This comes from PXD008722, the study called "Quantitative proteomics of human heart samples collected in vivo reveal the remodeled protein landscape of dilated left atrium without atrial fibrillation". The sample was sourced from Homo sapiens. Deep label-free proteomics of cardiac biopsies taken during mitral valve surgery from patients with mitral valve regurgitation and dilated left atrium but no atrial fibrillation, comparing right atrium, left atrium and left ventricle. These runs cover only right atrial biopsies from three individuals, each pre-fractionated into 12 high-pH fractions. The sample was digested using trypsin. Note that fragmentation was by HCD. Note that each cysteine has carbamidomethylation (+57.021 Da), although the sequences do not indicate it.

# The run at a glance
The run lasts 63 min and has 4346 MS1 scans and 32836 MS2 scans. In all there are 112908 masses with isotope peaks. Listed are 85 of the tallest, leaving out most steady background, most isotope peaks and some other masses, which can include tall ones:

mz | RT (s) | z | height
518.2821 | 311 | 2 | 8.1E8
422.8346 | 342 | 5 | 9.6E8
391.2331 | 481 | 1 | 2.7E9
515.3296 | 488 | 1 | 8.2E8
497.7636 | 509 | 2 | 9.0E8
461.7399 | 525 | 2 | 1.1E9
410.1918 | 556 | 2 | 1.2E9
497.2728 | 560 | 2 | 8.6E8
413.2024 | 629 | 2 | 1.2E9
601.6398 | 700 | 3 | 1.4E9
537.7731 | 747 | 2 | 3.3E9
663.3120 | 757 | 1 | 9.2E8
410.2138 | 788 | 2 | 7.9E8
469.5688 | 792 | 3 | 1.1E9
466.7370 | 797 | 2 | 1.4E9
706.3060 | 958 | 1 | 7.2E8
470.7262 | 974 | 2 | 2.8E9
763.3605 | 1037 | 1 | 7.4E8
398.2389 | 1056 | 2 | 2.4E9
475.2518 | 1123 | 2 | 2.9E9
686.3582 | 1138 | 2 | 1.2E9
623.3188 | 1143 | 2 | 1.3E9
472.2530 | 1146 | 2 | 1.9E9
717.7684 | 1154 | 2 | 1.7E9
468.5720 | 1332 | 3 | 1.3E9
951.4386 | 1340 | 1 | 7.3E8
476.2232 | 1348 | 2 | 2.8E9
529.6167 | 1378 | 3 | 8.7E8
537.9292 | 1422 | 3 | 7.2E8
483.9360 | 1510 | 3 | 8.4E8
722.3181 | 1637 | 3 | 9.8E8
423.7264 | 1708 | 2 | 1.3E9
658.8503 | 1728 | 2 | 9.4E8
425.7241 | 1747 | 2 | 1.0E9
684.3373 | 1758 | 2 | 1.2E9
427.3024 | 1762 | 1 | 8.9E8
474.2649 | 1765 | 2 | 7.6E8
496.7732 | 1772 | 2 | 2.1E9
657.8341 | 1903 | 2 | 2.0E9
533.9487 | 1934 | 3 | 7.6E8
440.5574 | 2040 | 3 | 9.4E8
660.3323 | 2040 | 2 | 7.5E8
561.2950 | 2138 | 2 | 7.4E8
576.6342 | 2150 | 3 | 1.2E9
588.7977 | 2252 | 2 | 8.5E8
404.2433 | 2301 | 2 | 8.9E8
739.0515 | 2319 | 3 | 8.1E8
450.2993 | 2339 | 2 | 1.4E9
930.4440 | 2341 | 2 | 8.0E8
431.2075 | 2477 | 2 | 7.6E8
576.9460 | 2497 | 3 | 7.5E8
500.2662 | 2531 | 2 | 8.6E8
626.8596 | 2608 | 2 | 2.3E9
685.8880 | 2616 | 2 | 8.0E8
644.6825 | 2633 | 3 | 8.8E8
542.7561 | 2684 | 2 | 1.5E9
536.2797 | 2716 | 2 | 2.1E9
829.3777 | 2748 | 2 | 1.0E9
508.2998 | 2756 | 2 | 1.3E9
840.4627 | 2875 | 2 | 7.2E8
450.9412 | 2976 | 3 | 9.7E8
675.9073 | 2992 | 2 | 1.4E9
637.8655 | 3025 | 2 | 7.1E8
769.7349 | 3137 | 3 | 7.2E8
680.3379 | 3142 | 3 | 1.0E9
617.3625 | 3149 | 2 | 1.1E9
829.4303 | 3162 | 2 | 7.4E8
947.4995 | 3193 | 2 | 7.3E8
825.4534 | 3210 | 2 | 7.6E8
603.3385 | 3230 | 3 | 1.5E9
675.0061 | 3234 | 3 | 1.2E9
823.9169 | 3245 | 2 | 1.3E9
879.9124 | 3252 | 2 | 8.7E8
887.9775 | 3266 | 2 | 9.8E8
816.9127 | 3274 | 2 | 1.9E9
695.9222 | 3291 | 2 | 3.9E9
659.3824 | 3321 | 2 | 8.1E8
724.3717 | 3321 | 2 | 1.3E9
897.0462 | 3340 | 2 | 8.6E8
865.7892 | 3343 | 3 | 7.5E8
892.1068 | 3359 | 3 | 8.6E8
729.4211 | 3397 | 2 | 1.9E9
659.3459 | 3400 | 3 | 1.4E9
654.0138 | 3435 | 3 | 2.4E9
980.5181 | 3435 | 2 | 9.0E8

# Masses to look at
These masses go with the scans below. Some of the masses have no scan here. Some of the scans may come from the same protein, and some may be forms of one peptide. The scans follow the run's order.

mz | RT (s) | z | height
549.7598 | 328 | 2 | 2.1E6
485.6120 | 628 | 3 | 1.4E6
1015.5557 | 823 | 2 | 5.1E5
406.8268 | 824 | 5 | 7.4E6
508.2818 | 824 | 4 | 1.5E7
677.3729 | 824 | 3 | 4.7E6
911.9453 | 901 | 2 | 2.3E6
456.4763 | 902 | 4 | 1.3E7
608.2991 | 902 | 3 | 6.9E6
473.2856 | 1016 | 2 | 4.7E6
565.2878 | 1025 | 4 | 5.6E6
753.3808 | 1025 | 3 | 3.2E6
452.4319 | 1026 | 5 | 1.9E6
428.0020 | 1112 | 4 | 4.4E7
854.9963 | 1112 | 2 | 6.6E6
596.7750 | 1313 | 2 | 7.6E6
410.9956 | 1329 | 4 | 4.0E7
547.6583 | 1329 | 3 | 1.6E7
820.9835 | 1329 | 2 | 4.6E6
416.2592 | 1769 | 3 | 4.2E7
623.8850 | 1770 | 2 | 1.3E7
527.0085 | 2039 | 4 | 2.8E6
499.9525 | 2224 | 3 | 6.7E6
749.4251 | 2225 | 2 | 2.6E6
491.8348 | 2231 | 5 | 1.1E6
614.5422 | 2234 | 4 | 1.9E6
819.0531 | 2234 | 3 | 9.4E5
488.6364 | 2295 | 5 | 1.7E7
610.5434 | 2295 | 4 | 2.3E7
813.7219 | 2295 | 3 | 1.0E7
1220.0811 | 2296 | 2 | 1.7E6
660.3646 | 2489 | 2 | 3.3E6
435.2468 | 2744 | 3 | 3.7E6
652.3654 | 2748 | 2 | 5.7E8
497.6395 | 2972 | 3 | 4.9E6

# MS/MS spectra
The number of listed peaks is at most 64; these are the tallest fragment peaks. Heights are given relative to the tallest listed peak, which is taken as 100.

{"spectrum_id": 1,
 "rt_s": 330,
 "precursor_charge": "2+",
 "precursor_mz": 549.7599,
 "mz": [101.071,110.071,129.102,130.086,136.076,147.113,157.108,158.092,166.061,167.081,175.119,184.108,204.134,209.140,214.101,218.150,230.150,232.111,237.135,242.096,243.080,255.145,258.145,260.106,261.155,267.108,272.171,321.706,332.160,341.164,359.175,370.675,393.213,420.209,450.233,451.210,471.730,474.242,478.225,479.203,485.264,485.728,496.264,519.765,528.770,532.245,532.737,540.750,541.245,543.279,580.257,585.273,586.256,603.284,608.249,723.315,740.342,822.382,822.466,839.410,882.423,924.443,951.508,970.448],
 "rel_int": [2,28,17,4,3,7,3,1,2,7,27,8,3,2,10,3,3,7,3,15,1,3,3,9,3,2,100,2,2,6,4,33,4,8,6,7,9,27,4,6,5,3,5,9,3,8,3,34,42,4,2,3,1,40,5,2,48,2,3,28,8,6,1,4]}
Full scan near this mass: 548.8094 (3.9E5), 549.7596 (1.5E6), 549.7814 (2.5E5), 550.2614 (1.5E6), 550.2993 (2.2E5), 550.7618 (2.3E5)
Interpreted peaks: 175.119 [y1+ +R], 474.242 [y4+ +GNQ], 603.284 [y5+ +E], 740.342 [y6+ +H], 370.675 [y6++], 839.410 [y7+ +V], 420.209 [y7++], 970.448 [y8+ +M], 485.728 [y8++], 260.106 [b2+ +QM], 359.175 [b3+ +V], 157.108 [y1-H2O+], 158.092 [y1-NH3+], 585.273 [y5-H2O+], 586.256 [y5-NH3+], 723.315 [y6-NH3+], 822.382 [y7-NH3+], 242.096 [b2-H2O+], 243.080 [b2-NH3+], 341.164 [b3-H2O+], 478.225 [b4-H2O+], 479.203 [b4-NH3+], 608.249 [b5-NH3+], 101.071 [a1+], 232.111 [a2+], 540.750 [prec-H2O++], 541.245 [prec-NH3++], 209.140 [internal-VH-CO], 237.135 [internal-VH], 267.108 [internal-HE], 110.071 [imm. H]
Peptide: QMVHEGNQR, confident

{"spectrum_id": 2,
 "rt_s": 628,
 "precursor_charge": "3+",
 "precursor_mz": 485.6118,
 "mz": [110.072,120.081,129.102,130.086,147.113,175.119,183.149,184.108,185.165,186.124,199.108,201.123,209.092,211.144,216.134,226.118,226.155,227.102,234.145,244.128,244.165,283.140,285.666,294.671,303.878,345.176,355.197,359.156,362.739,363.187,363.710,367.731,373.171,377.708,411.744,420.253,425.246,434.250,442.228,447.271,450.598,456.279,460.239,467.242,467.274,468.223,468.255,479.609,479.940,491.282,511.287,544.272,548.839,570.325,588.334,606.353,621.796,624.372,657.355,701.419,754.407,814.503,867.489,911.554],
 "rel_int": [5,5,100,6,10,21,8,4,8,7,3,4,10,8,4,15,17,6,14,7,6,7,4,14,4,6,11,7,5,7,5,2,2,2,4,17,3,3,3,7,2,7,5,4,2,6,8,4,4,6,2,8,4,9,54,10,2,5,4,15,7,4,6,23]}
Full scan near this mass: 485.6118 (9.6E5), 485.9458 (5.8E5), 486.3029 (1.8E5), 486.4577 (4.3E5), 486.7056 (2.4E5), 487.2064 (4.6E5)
Interpreted peaks: 147.113 [y1+ +K], 234.145 [y2+ +S], 363.187 [y3+ +E], 491.282 [y4+ +K], 588.334 [y5+ +P], 294.671 [y5++], 701.419 [y6+ +L], 814.503 [y7+ +L], 911.554 [y8+ +P], 456.279 [y8++], 548.839 [y10++ +GK], 606.353 [y11++ +D], 447.271 [y12+++ +K], 244.128 [b2+ +DK], 359.156 [b3+ +D], 544.272 [b5+ +GK], 754.407 [b7+ +PL], 377.708 [b7++], 867.489 [b8+ +L], 434.250 [b8++], 129.102 [y1-H2O+], 130.086 [y1-NH3+], 345.176 [y3-H2O+], 570.325 [y5-H2O+], 285.666 [y5-H2O++], 226.118 [b2-H2O+], 227.102 [b2-NH3+], 425.246 [b8-H2O++], 216.134 [a2+], 479.609 [prec-H2O+++], 479.940 [prec-NH3+++], 183.149 [internal-PL-CO], 186.124 [internal-GK], 211.144 [internal-PL], 226.155 [internal-KP], 355.197 [internal-PKE], 442.228 [internal-PKES]
Peptide: DKDGKPLLPKESK, confident

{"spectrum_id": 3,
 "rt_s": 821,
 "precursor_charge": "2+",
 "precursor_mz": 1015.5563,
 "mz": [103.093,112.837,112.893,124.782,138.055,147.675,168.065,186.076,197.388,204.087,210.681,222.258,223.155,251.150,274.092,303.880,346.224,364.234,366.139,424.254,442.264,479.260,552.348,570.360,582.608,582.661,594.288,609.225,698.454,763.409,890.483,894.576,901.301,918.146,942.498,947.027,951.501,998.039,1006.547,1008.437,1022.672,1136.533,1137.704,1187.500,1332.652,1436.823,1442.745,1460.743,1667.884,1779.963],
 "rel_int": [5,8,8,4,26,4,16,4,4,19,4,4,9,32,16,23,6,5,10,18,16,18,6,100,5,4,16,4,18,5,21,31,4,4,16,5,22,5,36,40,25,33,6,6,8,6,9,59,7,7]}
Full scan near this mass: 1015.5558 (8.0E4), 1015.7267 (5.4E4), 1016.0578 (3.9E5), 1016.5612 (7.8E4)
Interpreted peaks: 570.360 [y5+], 698.454 [y6+ +K], 894.576 [y8+ +PV], 1022.672 [y9+ +K], 1137.704 [y10+ +D], 1436.823 [y13+ +NGQ], 1779.963 [y16+ +LDD], 890.483 [y16++], 947.027 [y17++ +L], 251.150 [b2+ +HL], 364.234 [b3+ +L], 479.260 [b4+ +D], 594.288 [b5+ +D], 1008.437 [b9+], 1136.533 [b10+ +K], 1332.652 [b12+ +PV], 1460.743 [b13+ +K], 942.498 [b17++], 552.348 [y5-H2O+], 346.224 [b3-H2O+], 1442.745 [b13-H2O+], 223.155 [a2+], 1006.547 [prec-H2O++], 424.254 [internal-KPPT]
Peptide: HLLDDNGQDKPVKPPTKK, confident

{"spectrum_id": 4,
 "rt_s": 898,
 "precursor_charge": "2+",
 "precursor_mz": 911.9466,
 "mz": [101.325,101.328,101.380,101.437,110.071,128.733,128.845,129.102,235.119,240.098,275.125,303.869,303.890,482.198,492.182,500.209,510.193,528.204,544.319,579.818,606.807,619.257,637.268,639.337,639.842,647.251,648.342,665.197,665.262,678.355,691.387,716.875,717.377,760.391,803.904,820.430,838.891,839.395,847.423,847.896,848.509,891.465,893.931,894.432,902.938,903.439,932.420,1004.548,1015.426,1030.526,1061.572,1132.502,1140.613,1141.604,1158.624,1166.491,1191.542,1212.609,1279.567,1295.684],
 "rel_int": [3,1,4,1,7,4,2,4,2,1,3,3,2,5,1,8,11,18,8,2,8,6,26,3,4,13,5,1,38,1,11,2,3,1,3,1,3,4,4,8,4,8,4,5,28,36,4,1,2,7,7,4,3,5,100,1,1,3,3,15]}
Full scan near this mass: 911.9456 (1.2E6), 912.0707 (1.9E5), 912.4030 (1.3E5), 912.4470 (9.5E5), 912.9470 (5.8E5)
Interpreted peaks: 544.319 [y5+], 691.387 [y6+ +F], 820.430 [y7+ +E], 891.465 [y8+ +A], 1004.548 [y9+ +I], 1061.572 [y10+ +G], 1158.624 [y11+ +P], 579.818 [y11++], 1295.684 [y12+ +H], 648.342 [y12++], 716.875 [y13++ +H], 760.391 [y14++ +S], 803.904 [y15++ +S], 847.423 [y16++ +S], 528.204 [b5+], 665.262 [b6+ +H], 932.420 [b9+ +PGI], 1132.502 [b11+ +AE], 1279.567 [b12+ +F], 838.891 [b16++], 129.102 [y1-H2O+], 1140.613 [y11-H2O+], 1141.604 [y11-NH3+], 639.337 [y12-H2O++], 510.193 [b5-H2O+], 647.251 [b6-H2O+], 500.209 [a5+], 637.268 [a6+], 902.938 [prec-H2O++], 903.439 [prec-NH3++], 235.119 [internal-HP], 275.125 [internal-HH], 110.071 [imm. H], 639.842 [y12-H2O++ 13C], 717.377 [y13++ 13C], 839.395 [b16++ 13C]
Peptide: ESSSHHPGIAEFPSRGK, confident

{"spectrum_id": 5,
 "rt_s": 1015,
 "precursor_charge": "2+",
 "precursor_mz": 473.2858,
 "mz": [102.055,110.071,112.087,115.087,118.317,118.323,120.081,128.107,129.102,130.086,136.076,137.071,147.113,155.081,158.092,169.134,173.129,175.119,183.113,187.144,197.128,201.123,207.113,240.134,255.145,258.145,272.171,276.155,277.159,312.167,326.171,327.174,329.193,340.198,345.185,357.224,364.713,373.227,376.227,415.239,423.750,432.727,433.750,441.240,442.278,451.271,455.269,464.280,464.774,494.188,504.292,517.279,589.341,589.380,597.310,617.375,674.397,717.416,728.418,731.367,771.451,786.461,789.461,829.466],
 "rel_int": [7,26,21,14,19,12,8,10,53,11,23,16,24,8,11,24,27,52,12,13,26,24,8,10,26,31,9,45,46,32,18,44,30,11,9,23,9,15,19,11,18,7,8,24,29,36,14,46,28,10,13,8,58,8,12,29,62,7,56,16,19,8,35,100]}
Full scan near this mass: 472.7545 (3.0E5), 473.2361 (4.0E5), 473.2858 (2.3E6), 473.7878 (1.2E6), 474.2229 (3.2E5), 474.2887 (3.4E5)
Interpreted peaks: 175.119 [y1+ +R], 272.171 [y2+ +P], 329.193 [y3+ +G], 442.278 [y4+ +L], 589.341 [y5+ +F], 373.227 [y6++ +R], 423.750 [y7++ +T], 201.123 [b2+ +VT], 357.224 [b3+ +R], 504.292 [b4+ +F], 617.375 [b5+ +L], 674.397 [b6+ +G], 771.451 [b7+ +P], 158.092 [y1-NH3+], 255.145 [y2-NH3+], 312.167 [y3-NH3+], 728.418 [y6-NH3+], 364.713 [y6-NH3++], 829.466 [y7-NH3+], 415.239 [y7-NH3++], 183.113 [b2-H2O+], 340.198 [b3-NH3+], 173.129 [a2+], 589.380 [a5+], 464.280 [prec-H2O++], 464.774 [prec-NH3++], 155.081 [internal-GP], 112.087 [imm. R-NH3], 120.081 [imm. F]
Peptide: VTRFLGPR, confident

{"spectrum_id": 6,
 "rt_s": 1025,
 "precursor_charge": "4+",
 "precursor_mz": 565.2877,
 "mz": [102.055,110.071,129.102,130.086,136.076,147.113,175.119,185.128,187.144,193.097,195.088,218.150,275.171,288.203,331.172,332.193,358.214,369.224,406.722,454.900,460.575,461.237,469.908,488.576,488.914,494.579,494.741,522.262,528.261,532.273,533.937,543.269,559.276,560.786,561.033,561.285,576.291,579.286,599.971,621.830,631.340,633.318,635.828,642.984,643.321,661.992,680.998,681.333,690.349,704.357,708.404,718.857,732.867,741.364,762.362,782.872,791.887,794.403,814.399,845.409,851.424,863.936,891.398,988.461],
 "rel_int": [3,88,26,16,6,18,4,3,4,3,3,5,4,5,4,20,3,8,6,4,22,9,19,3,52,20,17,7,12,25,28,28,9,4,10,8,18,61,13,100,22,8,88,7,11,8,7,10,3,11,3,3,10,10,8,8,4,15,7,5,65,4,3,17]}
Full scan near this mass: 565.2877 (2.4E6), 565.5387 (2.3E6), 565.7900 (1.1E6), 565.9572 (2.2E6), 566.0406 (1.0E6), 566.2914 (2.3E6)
Interpreted peaks: 147.113 [y1+ +K], 218.150 [y2+ +A], 275.171 [y3+ +G], 332.193 [y4+ +G], 461.237 [y5+ +E], 532.273 [y6+ +A], 631.340 [y7+ +V], 794.403 [y8+ +Y], 851.424 [y9+ +G], 494.741 [y10++ +H], 643.321 [y19+++], 331.172 [b3+ +SSR], 406.722 [b7++], 522.262 [b10++ +SSG], 579.286 [b11++ +N], 635.828 [b12++ +L], 704.357 [b13++ +H], 469.908 [b13+++], 732.867 [b14++ +G], 488.914 [b14+++], 814.399 [b15++ +Y], 543.269 [b15+++], 863.936 [b16++ +V], 576.291 [b16+++], 599.971 [b17+++ +A], 642.984 [b18+++ +E], 661.992 [b19+++ +G], 680.998 [b20+++ +G], 129.102 [y1-H2O+], 130.086 [y1-NH3+], 560.786 [prec-H2O++++], 561.033 [prec-NH3++++], 195.088 [internal-HG], 102.055 [imm. E], 110.071 [imm. H], 136.076 [imm. Y], 561.285 [prec-NH3++++ 13C], 681.333 [b20+++ 13C]
Peptide: SSRPIRDSSGNLHGYVAEGGAK, confident
Further peaks fit a co-eluting peptide: ITHEKVPEESEELR [z=3] - 175.119 [y1+], 288.203 [y2+], 633.318 [y5+], 708.404 [b6+], 762.362 [y6+], 988.461 [y8+]

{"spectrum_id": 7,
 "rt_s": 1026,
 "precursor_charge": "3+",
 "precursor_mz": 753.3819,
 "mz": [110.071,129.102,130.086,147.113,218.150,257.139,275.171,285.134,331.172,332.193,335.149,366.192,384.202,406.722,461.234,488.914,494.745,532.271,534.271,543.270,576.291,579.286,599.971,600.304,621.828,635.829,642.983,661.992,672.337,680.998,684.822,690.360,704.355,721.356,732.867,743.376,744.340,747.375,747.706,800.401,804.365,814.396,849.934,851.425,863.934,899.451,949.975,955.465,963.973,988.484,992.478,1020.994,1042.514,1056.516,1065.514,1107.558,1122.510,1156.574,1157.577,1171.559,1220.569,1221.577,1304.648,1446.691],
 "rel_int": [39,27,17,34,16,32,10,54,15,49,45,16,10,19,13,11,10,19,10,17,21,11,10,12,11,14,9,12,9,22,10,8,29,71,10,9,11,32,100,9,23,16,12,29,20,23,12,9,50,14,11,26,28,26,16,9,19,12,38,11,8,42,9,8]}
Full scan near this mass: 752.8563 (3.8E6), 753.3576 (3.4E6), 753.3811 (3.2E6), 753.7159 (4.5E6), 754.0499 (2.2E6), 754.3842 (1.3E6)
The same neutral mass as scan 6, at another charge and at about the same time. Shared peaks include scan 6's y1+, y2+, y3+, y4+, y5+, y6+, y9+ and y10++.
Interpreted peaks: 147.113 [y1+ +K], 218.150 [y2+ +A], 275.171 [y3+ +G], 332.193 [y4+ +G], 461.234 [y5+ +E], 532.271 [y6+ +A], 851.425 [y9+ +GYV], 988.484 [y10+ +H], 494.745 [y10++], 1446.691 [y15+], 331.172 [b3+ +SSR], 406.722 [b7++], 579.286 [b11++], 635.829 [b12++ +L], 704.355 [b13++ +H], 732.867 [b14++ +G], 814.396 [b15++ +Y], 863.934 [b16++ +V], 963.973 [b18++ +AE], 992.478 [b19++ +G], 1020.994 [b20++ +G], 1056.516 [b21++ +A], 129.102 [y1-H2O+], 130.086 [y1-NH3+], 955.465 [b18-NH3++], 747.375 [prec-H2O+++], 747.706 [prec-NH3+++], 110.071 [imm. H]
Peptide: SSRPIRDSSGNLHGYVAEGGAK, confident

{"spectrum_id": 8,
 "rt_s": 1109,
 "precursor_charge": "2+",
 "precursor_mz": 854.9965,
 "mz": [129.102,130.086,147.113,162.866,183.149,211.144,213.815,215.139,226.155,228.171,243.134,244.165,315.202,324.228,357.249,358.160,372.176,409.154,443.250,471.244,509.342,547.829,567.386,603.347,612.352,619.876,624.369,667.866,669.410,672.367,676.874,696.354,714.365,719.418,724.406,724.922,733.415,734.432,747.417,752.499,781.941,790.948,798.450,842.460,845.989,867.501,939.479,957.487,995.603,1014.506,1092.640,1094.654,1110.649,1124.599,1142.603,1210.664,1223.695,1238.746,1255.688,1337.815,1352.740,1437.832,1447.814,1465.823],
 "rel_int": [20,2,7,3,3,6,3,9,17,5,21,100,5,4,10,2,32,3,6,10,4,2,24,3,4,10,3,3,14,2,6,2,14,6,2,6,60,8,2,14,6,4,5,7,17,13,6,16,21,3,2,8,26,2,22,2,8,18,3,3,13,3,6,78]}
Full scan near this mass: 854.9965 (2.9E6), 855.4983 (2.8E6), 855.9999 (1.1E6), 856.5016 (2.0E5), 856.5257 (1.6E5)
Interpreted peaks: 147.113 [y1+ +K], 244.165 [y2+ +P], 357.249 [y3+ +L], 567.386 [y5+ +PL], 752.499 [y7+ +GK], 1110.649 [y10+ +DKD], 1238.746 [y11+ +K], 619.876 [y11++], 1337.815 [y12+ +V], 669.410 [y12++], 798.450 [y14++ +EE], 243.134 [b2+ +LE], 372.176 [b3+ +E], 471.244 [b4+ +V], 714.365 [b6+ +KD], 842.460 [b7+ +K], 957.487 [b8+ +D], 1014.506 [b9+ +G], 1142.603 [b10+ +K], 1352.740 [b12+ +PL], 676.874 [b12++], 1465.823 [b13+ +L], 733.415 [b13++], 781.941 [b14++ +P], 129.102 [y1-H2O+], 130.086 [y1-NH3+], 226.155 [y2-H2O+], 1092.640 [y10-H2O+], 724.922 [y13-H2O++], 696.354 [b6-H2O+], 939.479 [b8-H2O+], 1124.599 [b10-H2O+], 667.866 [b12-H2O++], 1447.814 [b13-H2O+], 724.406 [b13-H2O++], 215.139 [a2+], 443.250 [a4+], 1437.832 [a13+], 845.989 [prec-H2O++], 183.149 [internal-PL-CO], 211.144 [internal-PL], 228.171 [internal-VK], 324.228 [internal-PLL], 358.160 [internal-EEV]
Peptide: LEEVKDKDGKPLLPK, confident

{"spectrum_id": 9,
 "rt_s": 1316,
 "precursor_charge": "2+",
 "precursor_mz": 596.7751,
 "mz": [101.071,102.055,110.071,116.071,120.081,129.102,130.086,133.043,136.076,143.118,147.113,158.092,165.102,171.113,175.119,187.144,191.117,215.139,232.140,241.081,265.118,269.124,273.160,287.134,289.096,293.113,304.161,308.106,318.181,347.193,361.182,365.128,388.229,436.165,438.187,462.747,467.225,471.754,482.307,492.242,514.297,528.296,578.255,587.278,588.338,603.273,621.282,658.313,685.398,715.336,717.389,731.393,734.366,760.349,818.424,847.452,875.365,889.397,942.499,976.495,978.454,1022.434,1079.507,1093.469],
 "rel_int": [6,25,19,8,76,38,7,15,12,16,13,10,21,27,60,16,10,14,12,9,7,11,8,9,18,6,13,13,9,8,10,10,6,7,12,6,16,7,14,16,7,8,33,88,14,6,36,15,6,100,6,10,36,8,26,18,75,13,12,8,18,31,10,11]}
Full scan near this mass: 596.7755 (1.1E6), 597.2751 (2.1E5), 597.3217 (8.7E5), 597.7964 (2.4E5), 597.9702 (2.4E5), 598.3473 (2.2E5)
Interpreted peaks: 175.119 [y1+ +R], 232.140 [y2+ +G], 361.182 [y3+ +E], 587.278 [y5+ +PE], 658.313 [y6+ +A], 715.336 [y7+ +G], 875.365 [y8+ +C], 438.187 [y8++], 1022.434 [y9+ +F], 1093.469 [y10+ +A], 171.113 [b2+ +VA], 318.181 [b3+ +F], 158.092 [y1-NH3+], 143.118 [a2+], 289.096 [internal-CGA], 308.106 [internal-FC], 365.128 [internal-FCG], 436.165 [internal-AFCG], 102.055 [imm. E], 120.081 [imm. F], 133.043 [imm. C(cam)]
Peptide: VAFCGAPEEGR, confident

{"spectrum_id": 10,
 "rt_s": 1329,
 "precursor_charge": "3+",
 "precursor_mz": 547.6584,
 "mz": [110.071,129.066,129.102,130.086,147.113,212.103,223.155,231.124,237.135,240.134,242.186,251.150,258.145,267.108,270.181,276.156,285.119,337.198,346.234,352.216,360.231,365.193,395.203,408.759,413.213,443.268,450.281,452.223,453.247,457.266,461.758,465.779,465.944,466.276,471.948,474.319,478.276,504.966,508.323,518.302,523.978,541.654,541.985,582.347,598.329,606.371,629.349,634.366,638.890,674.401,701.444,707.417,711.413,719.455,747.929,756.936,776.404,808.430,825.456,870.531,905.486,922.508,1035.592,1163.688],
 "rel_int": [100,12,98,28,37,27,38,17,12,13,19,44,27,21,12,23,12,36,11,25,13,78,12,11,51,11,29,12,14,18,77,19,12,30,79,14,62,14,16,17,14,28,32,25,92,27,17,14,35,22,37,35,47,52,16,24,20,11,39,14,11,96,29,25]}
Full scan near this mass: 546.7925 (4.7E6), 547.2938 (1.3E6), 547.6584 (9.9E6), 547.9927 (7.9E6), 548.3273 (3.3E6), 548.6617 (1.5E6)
Interpreted peaks: 147.113 [y1+ +K], 276.156 [y2+ +E], 413.213 [y3+ +H], 598.329 [y5+ +GK], 711.413 [y6+ +L], 825.456 [y7+ +N], 922.508 [y8+ +P], 461.758 [y8++], 1035.592 [y9+ +L], 518.302 [y9++], 1163.688 [y10+ +K], 582.347 [y10++], 638.890 [y11++ +I], 707.417 [y12++ +H], 471.948 [y12+++], 523.978 [y14+++ +GV], 129.066 [b2+ +AG], 365.193 [b4+ +VH], 478.276 [b5+ +I], 606.371 [b6+ +K], 719.455 [b7+ +L], 360.231 [b7++], 408.759 [b8++ +P], 465.779 [b9++ +N], 747.929 [b14++], 129.102 [y1-H2O+], 130.086 [y1-NH3+], 258.145 [y2-H2O+], 395.203 [y3-H2O+], 808.430 [y7-NH3+], 905.486 [y8-NH3+], 453.247 [y8-NH3++], 701.444 [b7-H2O+], 457.266 [b9-NH3++], 674.401 [b13-H2O++], 337.198 [a4+], 450.281 [a5+], 541.654 [prec-H2O+++], 541.985 [prec-NH3+++], 212.103 [internal-PN], 223.155 [internal-HI-CO], 237.135 [internal-VH], 242.186 [internal-IK], 251.150 [internal-HI], 267.108 [internal-HE], 452.223 [internal-GKHE], 110.071 [imm. H]
Peptide: AGVHIKLPNLGKHEK, confident

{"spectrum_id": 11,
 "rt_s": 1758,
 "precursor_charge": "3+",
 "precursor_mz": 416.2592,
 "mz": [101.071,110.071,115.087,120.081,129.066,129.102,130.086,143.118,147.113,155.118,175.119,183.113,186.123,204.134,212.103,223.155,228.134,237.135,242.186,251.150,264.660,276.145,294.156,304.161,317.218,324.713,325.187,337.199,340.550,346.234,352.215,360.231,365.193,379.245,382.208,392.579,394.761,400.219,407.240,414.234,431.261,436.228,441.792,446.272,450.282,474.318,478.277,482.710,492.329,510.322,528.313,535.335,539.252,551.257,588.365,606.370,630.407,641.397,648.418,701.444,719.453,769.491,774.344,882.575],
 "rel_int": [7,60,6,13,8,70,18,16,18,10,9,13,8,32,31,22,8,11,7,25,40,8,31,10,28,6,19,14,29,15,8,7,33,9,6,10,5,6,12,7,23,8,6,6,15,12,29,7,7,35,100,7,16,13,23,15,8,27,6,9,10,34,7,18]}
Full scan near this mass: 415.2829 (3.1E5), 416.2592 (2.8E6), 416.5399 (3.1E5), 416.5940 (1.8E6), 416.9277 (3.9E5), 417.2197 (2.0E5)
Relative to scan 10, this peptide measures about 394.20 Da lighter. The peaks in common include that scan's b2+, b4+, b5+, b6+, b7+, b7++ and y1+. Shifted by that mass, divided by the ion's charge: that scan's y5+ to 204.134 (y2+ here), y6+ to 317.218 (y3+ here), y7+ to 431.261 (y4+ here), y8+ to 528.313 (y5+ here), y8++ to 264.660 (y5++ here).
Interpreted peaks: 147.113 [y1+ +K], 204.134 [y2+ +G], 317.218 [y3+ +L], 431.261 [y4+ +N], 528.313 [y5+ +P], 264.660 [y5++], 641.397 [y6+ +L], 769.491 [y7+ +K], 882.575 [y8+ +I], 441.792 [y8++], 510.322 [y9++ +H], 340.550 [y9+++], 588.365 [y11++ +GV], 392.579 [y11+++], 129.066 [b2+ +AG], 228.134 [b3+ +V], 365.193 [b4+ +H], 478.277 [b5+ +I], 606.370 [b6+ +K], 719.453 [b7+ +L], 360.231 [b7++], 129.102 [y1-H2O+], 130.086 [y1-NH3+], 186.123 [y2-H2O+], 414.234 [y4-NH3+], 701.444 [b7-H2O+], 101.071 [a2+], 337.199 [a4+], 450.282 [a5+], 212.103 [internal-PN], 223.155 [internal-HI-CO], 237.135 [internal-VH], 242.186 [internal-IK], 251.150 [internal-HI], 294.156 [internal-GVH], 325.187 [internal-LPN], 379.245 [internal-HIK], 382.208 [internal-PNLG], 407.240 [internal-GVHI], 492.329 [internal-HIKL], 110.071 [imm. H]
Peptide: AGVHIKLPNLGK, confident

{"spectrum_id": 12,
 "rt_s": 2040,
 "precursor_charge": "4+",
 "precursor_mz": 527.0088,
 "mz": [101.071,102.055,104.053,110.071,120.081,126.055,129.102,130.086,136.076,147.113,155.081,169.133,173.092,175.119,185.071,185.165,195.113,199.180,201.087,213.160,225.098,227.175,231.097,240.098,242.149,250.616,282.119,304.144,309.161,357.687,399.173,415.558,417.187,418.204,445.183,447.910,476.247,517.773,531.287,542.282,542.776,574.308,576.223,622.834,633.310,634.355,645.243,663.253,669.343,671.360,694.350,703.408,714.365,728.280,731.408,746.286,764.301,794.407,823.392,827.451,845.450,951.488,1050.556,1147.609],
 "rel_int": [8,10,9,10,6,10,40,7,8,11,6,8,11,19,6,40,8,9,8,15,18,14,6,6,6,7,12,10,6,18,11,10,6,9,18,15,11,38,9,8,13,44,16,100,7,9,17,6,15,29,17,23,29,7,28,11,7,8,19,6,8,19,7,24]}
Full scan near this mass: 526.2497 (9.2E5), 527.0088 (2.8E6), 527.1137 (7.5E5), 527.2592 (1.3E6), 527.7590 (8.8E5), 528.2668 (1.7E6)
Interpreted peaks: 175.119 [y1+ +R], 418.204 [y3+ +QD], 531.287 [y4+ +L], 694.350 [y5+ +Y], 823.392 [y6+ +E], 951.488 [y7+ +K], 476.247 [y7++], 1050.556 [y8+ +V], 1147.609 [y9+ +P], 574.308 [y9++], 622.834 [y10++ +P], 415.558 [y10+++], 671.360 [y11++ +P], 447.910 [y11+++], 225.098 [b2+ +SH], 282.119 [b3+ +G], 445.183 [b4+ +Y], 576.223 [b5+ +M], 663.253 [b6+ +S], 764.301 [b7+ +T], 645.243 [b6-H2O+], 746.286 [b7-H2O+], 417.187 [a4+], 195.113 [internal-PP], 242.149 [internal-LQ], 101.071 [imm. Q], 102.055 [imm. E], 104.053 [imm. M], 110.071 [imm. H], 136.076 [imm. Y]
Peptide: SHGYMSTPPPVKEYLQDR, confident

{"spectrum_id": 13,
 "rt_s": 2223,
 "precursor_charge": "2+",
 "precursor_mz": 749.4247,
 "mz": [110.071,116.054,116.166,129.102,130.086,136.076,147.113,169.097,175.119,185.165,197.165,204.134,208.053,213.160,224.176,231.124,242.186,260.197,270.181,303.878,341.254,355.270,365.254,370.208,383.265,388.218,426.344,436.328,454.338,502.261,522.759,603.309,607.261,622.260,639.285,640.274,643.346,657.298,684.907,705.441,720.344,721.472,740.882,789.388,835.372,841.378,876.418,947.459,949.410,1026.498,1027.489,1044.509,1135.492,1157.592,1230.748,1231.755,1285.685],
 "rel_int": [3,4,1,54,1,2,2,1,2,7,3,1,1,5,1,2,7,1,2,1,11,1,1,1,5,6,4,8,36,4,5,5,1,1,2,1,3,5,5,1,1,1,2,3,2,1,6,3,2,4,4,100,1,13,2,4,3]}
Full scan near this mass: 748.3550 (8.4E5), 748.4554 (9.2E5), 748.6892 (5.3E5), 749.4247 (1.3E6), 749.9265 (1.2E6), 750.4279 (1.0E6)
Interpreted peaks: 147.113 [y1+ +K], 204.134 [y2+ +G], 388.218 [y4+ +PS], 502.261 [y5+ +N], 603.309 [y6+ +T], 789.388 [y7+ +W], 876.418 [y8+ +S], 947.459 [y9+ +A], 1044.509 [y10+ +P], 522.759 [y10++], 1157.592 [y11+ +I], 1285.685 [y12+ +K], 643.346 [y12++], 213.160 [b2+ +VL], 341.254 [b3+ +K], 454.338 [b4+ +I], 129.102 [y1-H2O+], 130.086 [y1-NH3+], 370.208 [y4-H2O+], 1026.498 [y10-H2O+], 1027.489 [y10-NH3+], 436.328 [b4-H2O+], 185.165 [a2+], 426.344 [a4+], 169.097 [internal-PA], 242.186 [internal-LK], 355.270 [internal-LKI], 657.298 [internal-PASWTN]
Peptide: VLKIPASWTNPSGK, confident

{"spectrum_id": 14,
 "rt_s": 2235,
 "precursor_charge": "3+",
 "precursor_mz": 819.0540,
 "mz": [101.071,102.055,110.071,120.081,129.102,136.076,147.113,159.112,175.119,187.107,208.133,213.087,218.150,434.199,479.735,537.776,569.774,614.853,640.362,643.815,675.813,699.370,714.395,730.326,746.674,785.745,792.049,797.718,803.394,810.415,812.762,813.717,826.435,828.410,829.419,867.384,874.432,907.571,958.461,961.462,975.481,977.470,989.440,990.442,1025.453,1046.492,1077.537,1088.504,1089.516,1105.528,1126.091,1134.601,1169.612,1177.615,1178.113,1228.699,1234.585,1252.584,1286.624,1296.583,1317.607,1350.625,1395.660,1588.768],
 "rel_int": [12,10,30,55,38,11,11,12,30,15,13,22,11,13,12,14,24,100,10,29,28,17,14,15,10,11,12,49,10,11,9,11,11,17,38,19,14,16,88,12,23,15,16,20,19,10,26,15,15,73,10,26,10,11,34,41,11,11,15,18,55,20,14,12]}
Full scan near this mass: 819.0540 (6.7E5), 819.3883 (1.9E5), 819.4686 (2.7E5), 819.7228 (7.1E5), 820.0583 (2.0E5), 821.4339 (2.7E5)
Interpreted peaks: 147.113 [y1+ +K], 218.150 [y2+ +A], 730.326 [y6+], 867.384 [y7+ +H], 434.199 [y7++], 1025.453 [y9+ +SA], 569.774 [y10++ +L], 1350.625 [y12+ +PD], 675.813 [y12++], 714.395 [b6+], 829.419 [b7+ +D], 958.461 [b8+ +E], 479.735 [b8++], 1105.528 [b9+ +F], 1317.607 [b11+ +PD], 1588.768 [b14+ +LSA], 977.470 [b17++ +HNN], 129.102 [y1-H2O+], 803.394 [y7-CH4SO+], 874.432 [y8-CH4SO+], 961.462 [y9-CH4SO+], 537.776 [y10-CH4SO++], 1286.624 [y12-CH4SO+], 643.815 [y12-CH4SO++], 1088.504 [b9-NH3+], 1077.537 [a9+], 797.718 [prec-CH4SO+++], 213.087 [internal-PD], 102.055 [imm. E], 110.071 [imm. H], 120.081 [imm. F], 1089.516 [b9-NH3+ 13C]
Peptide: LRFPAEDEFPDLSAHNNHM[+15.9949]AK, confident

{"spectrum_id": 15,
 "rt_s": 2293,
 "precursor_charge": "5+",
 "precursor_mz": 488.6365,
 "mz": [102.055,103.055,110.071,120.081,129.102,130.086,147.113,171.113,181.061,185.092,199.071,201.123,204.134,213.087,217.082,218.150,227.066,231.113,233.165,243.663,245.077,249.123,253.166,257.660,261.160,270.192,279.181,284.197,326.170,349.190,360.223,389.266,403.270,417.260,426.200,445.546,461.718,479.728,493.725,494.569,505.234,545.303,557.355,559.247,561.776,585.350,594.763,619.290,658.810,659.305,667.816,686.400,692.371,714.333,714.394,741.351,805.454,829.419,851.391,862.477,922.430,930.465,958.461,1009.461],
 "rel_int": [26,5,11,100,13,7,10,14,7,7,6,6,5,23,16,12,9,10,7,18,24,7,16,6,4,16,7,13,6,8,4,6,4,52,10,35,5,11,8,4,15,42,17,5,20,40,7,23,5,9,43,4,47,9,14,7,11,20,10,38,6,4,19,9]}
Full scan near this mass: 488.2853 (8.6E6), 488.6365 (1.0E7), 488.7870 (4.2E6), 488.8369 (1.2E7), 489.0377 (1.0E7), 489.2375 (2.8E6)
Relative to scan 14, this peptide measures about 15.99 Da lighter. The peaks in common include scan 14's b6+, b7+, b8+, y1+ and y2+. Moved by the same mass, divided by the ion's charge: that scan's y6+ to 714.333, y7+ to 851.391, y7++ to 426.200, y9+ to 1009.461, y10++ to 561.776.
Interpreted peaks: 147.113 [y1+ +K], 218.150 [y2+ +A], 349.190 [y3+ +M], 714.333 [y6+ +NNH], 851.391 [y7+ +H], 426.200 [y7++], 922.430 [y8+ +A], 461.718 [y8++], 1009.461 [y9+ +S], 505.234 [y9++], 561.776 [y10++ +L], 619.290 [y11++ +D], 667.816 [y12++ +P], 445.546 [y12+++], 741.351 [y13++ +F], 494.569 [y13+++], 270.192 [b2+ +LR], 417.260 [b3+ +F], 257.660 [b4++ +P], 585.350 [b5+ +A], 714.394 [b6+ +E], 829.419 [b7+ +D], 958.461 [b8+ +E], 659.305 [b11++ +FPD], 129.102 [y1-H2O+], 130.086 [y1-NH3+], 201.123 [y2-NH3+], 658.810 [y12-H2O++], 253.166 [b2-NH3+], 389.266 [a3+], 557.355 [a5+], 686.400 [a6+], 930.465 [a8+], 185.092 [internal-PD-CO], 213.087 [internal-PD], 217.082 [internal-ED-CO], 227.066 [internal-ED-H2O], 245.077 [internal-ED], 326.170 [internal-PDL], 102.055 [imm. E], 110.071 [imm. H], 120.081 [imm. F]
Peptide: LRFPAEDEFPDLSAHNNHMAK, confident

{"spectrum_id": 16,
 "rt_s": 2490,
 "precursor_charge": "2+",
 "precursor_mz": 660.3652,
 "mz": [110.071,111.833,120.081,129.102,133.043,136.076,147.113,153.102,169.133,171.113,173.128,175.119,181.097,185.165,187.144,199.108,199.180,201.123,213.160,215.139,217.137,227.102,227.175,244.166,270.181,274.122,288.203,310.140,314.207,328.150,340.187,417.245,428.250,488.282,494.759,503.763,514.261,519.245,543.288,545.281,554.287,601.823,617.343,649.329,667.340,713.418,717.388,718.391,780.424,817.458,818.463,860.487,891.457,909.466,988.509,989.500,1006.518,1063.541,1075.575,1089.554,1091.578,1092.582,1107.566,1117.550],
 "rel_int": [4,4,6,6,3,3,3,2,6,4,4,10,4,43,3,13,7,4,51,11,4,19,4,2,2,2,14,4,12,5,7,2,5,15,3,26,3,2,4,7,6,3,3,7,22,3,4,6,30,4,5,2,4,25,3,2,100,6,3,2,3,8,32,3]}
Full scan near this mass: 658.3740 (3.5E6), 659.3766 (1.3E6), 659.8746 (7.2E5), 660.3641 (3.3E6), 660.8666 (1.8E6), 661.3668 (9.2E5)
Interpreted peaks: no assignments
Peptide: unassigned

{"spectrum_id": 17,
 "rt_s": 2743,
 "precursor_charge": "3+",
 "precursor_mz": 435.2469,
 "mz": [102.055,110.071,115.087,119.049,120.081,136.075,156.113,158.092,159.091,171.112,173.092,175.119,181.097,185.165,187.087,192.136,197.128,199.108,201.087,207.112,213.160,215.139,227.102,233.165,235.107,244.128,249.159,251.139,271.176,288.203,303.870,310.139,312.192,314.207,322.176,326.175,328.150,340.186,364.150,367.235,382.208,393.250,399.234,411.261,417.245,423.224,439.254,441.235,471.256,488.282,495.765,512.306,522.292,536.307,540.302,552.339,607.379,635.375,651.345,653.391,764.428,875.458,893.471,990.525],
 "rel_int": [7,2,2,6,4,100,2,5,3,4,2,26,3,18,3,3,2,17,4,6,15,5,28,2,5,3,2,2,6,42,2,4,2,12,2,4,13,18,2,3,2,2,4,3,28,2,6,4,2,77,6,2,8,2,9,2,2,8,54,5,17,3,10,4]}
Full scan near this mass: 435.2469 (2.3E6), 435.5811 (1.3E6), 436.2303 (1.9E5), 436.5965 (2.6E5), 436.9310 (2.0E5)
Interpreted peaks: 175.119 [y1+ +R], 288.203 [y2+ +L], 417.245 [y3+ +E], 488.282 [y4+ +A], 651.345 [y5+ +Y], 326.175 [y5++], 764.428 [y6+ +L], 893.471 [y7+ +E], 990.525 [y8+ +P], 495.765 [y8++], 213.160 [b2+ +VL], 314.207 [b3+ +T], 411.261 [b4+ +P], 540.302 [b5+ +E], 653.391 [b6+ +L], 158.092 [y1-NH3+], 271.176 [y2-NH3+], 399.234 [y3-H2O+], 471.256 [y4-NH3+], 875.458 [y7-H2O+], 393.250 [b4-H2O+], 522.292 [b5-H2O+], 635.375 [b6-H2O+], 185.165 [a2+], 512.306 [a5+], 171.112 [internal-TP-CO], 173.092 [internal-AE-CO], 181.097 [internal-TP-H2O], 197.128 [internal-LT-H2O], 199.108 [internal-TP], 201.087 [internal-AE], 207.112 [internal-YA-CO], 215.139 [internal-LT], 227.102 [internal-PE], 235.107 [internal-YA], 310.139 [internal-TPE-H2O], 312.192 [internal-LTP], 322.176 [internal-PEL-H2O], 328.150 [internal-TPE], 340.186 [internal-PEL], 364.150 [internal-YAE], 441.235 [internal-LTPE], 102.055 [imm. E], 136.075 [imm. Y]
Peptide: VLTPELYAELR, confident

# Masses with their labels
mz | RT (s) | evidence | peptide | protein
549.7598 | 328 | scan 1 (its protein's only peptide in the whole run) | QMVHEGNQR | SYNE1 (or a close relative) (rests on one peptide)
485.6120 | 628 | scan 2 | DKDGKPLLPKESK | CAST
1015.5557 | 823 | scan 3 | HLLDDNGQDKPVKPPTKK | CAST
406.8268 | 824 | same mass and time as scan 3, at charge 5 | HLLDDNGQDKPVKPPTKK | CAST
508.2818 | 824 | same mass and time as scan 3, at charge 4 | HLLDDNGQDKPVKPPTKK | CAST
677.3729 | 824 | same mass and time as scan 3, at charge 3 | HLLDDNGQDKPVKPPTKK | CAST
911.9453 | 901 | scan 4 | ESSSHHPGIAEFPSRGK | FGA
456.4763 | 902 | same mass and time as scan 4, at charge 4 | ESSSHHPGIAEFPSRGK | FGA
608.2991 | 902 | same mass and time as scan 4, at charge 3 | ESSSHHPGIAEFPSRGK | FGA
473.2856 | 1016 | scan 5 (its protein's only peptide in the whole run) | VTRFLGPR | UQCR11 (rests on one peptide)
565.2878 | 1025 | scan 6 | SSRPIRDSSGNLHGYVAEGGAK | ALDH16A1
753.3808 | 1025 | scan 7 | SSRPIRDSSGNLHGYVAEGGAK | ALDH16A1
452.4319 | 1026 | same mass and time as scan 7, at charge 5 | SSRPIRDSSGNLHGYVAEGGAK | ALDH16A1
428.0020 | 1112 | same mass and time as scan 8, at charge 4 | LEEVKDKDGKPLLPK | CAST
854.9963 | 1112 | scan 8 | LEEVKDKDGKPLLPK | CAST
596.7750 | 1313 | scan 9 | VAFCGAPEEGR | ALDH16A1
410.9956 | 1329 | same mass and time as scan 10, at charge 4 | AGVHIKLPNLGKHEK | CKB
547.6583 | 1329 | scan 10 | AGVHIKLPNLGKHEK | CKB
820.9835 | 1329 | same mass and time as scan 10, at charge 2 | AGVHIKLPNLGKHEK | CKB
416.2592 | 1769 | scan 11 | AGVHIKLPNLGK | CKB
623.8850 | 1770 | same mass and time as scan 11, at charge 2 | AGVHIKLPNLGK | CKB
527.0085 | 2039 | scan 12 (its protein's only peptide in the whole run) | SHGYMSTPPPVKEYLQDR | FAM210A (rests on one peptide)
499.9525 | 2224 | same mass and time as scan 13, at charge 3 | VLKIPASWTNPSGK | TPP2
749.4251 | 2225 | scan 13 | VLKIPASWTNPSGK | TPP2
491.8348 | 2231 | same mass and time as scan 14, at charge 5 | LRFPAEDEFPDLSAHNNHM[+15.9949]AK | CKB
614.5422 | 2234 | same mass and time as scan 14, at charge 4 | LRFPAEDEFPDLSAHNNHM[+15.9949]AK | CKB
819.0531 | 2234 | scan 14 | LRFPAEDEFPDLSAHNNHM[+15.9949]AK | CKB
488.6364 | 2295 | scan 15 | LRFPAEDEFPDLSAHNNHMAK | CKB
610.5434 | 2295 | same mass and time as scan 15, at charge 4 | LRFPAEDEFPDLSAHNNHMAK | CKB
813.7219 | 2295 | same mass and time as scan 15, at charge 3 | LRFPAEDEFPDLSAHNNHMAK | CKB
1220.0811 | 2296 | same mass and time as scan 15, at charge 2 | LRFPAEDEFPDLSAHNNHMAK | CKB
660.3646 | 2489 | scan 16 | no label | -
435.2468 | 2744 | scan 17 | VLTPELYAELR | CKB
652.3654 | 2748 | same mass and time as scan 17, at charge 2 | VLTPELYAELR | CKB
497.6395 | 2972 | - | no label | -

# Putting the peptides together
- Scans 2, 3 and 8: 3 peptides of Calpastatin (CAST, P20810). These scans cover residues 483-500 and 620-637 of its 708 residues.
- Scans 6, 7 and 9: 2 peptides of Aldehyde dehydrogenase family 16 member A1 (ALDH16A1, Q8IZ83). These scans cover residues 246-256 and 543-564 of its 802 residues.
- Scans 10, 11, 14, 15 and 17: 4 peptides of Creatine kinase B-type (CKB, P12277). These scans cover residues 12-43 and 293-307 of its 381 residues.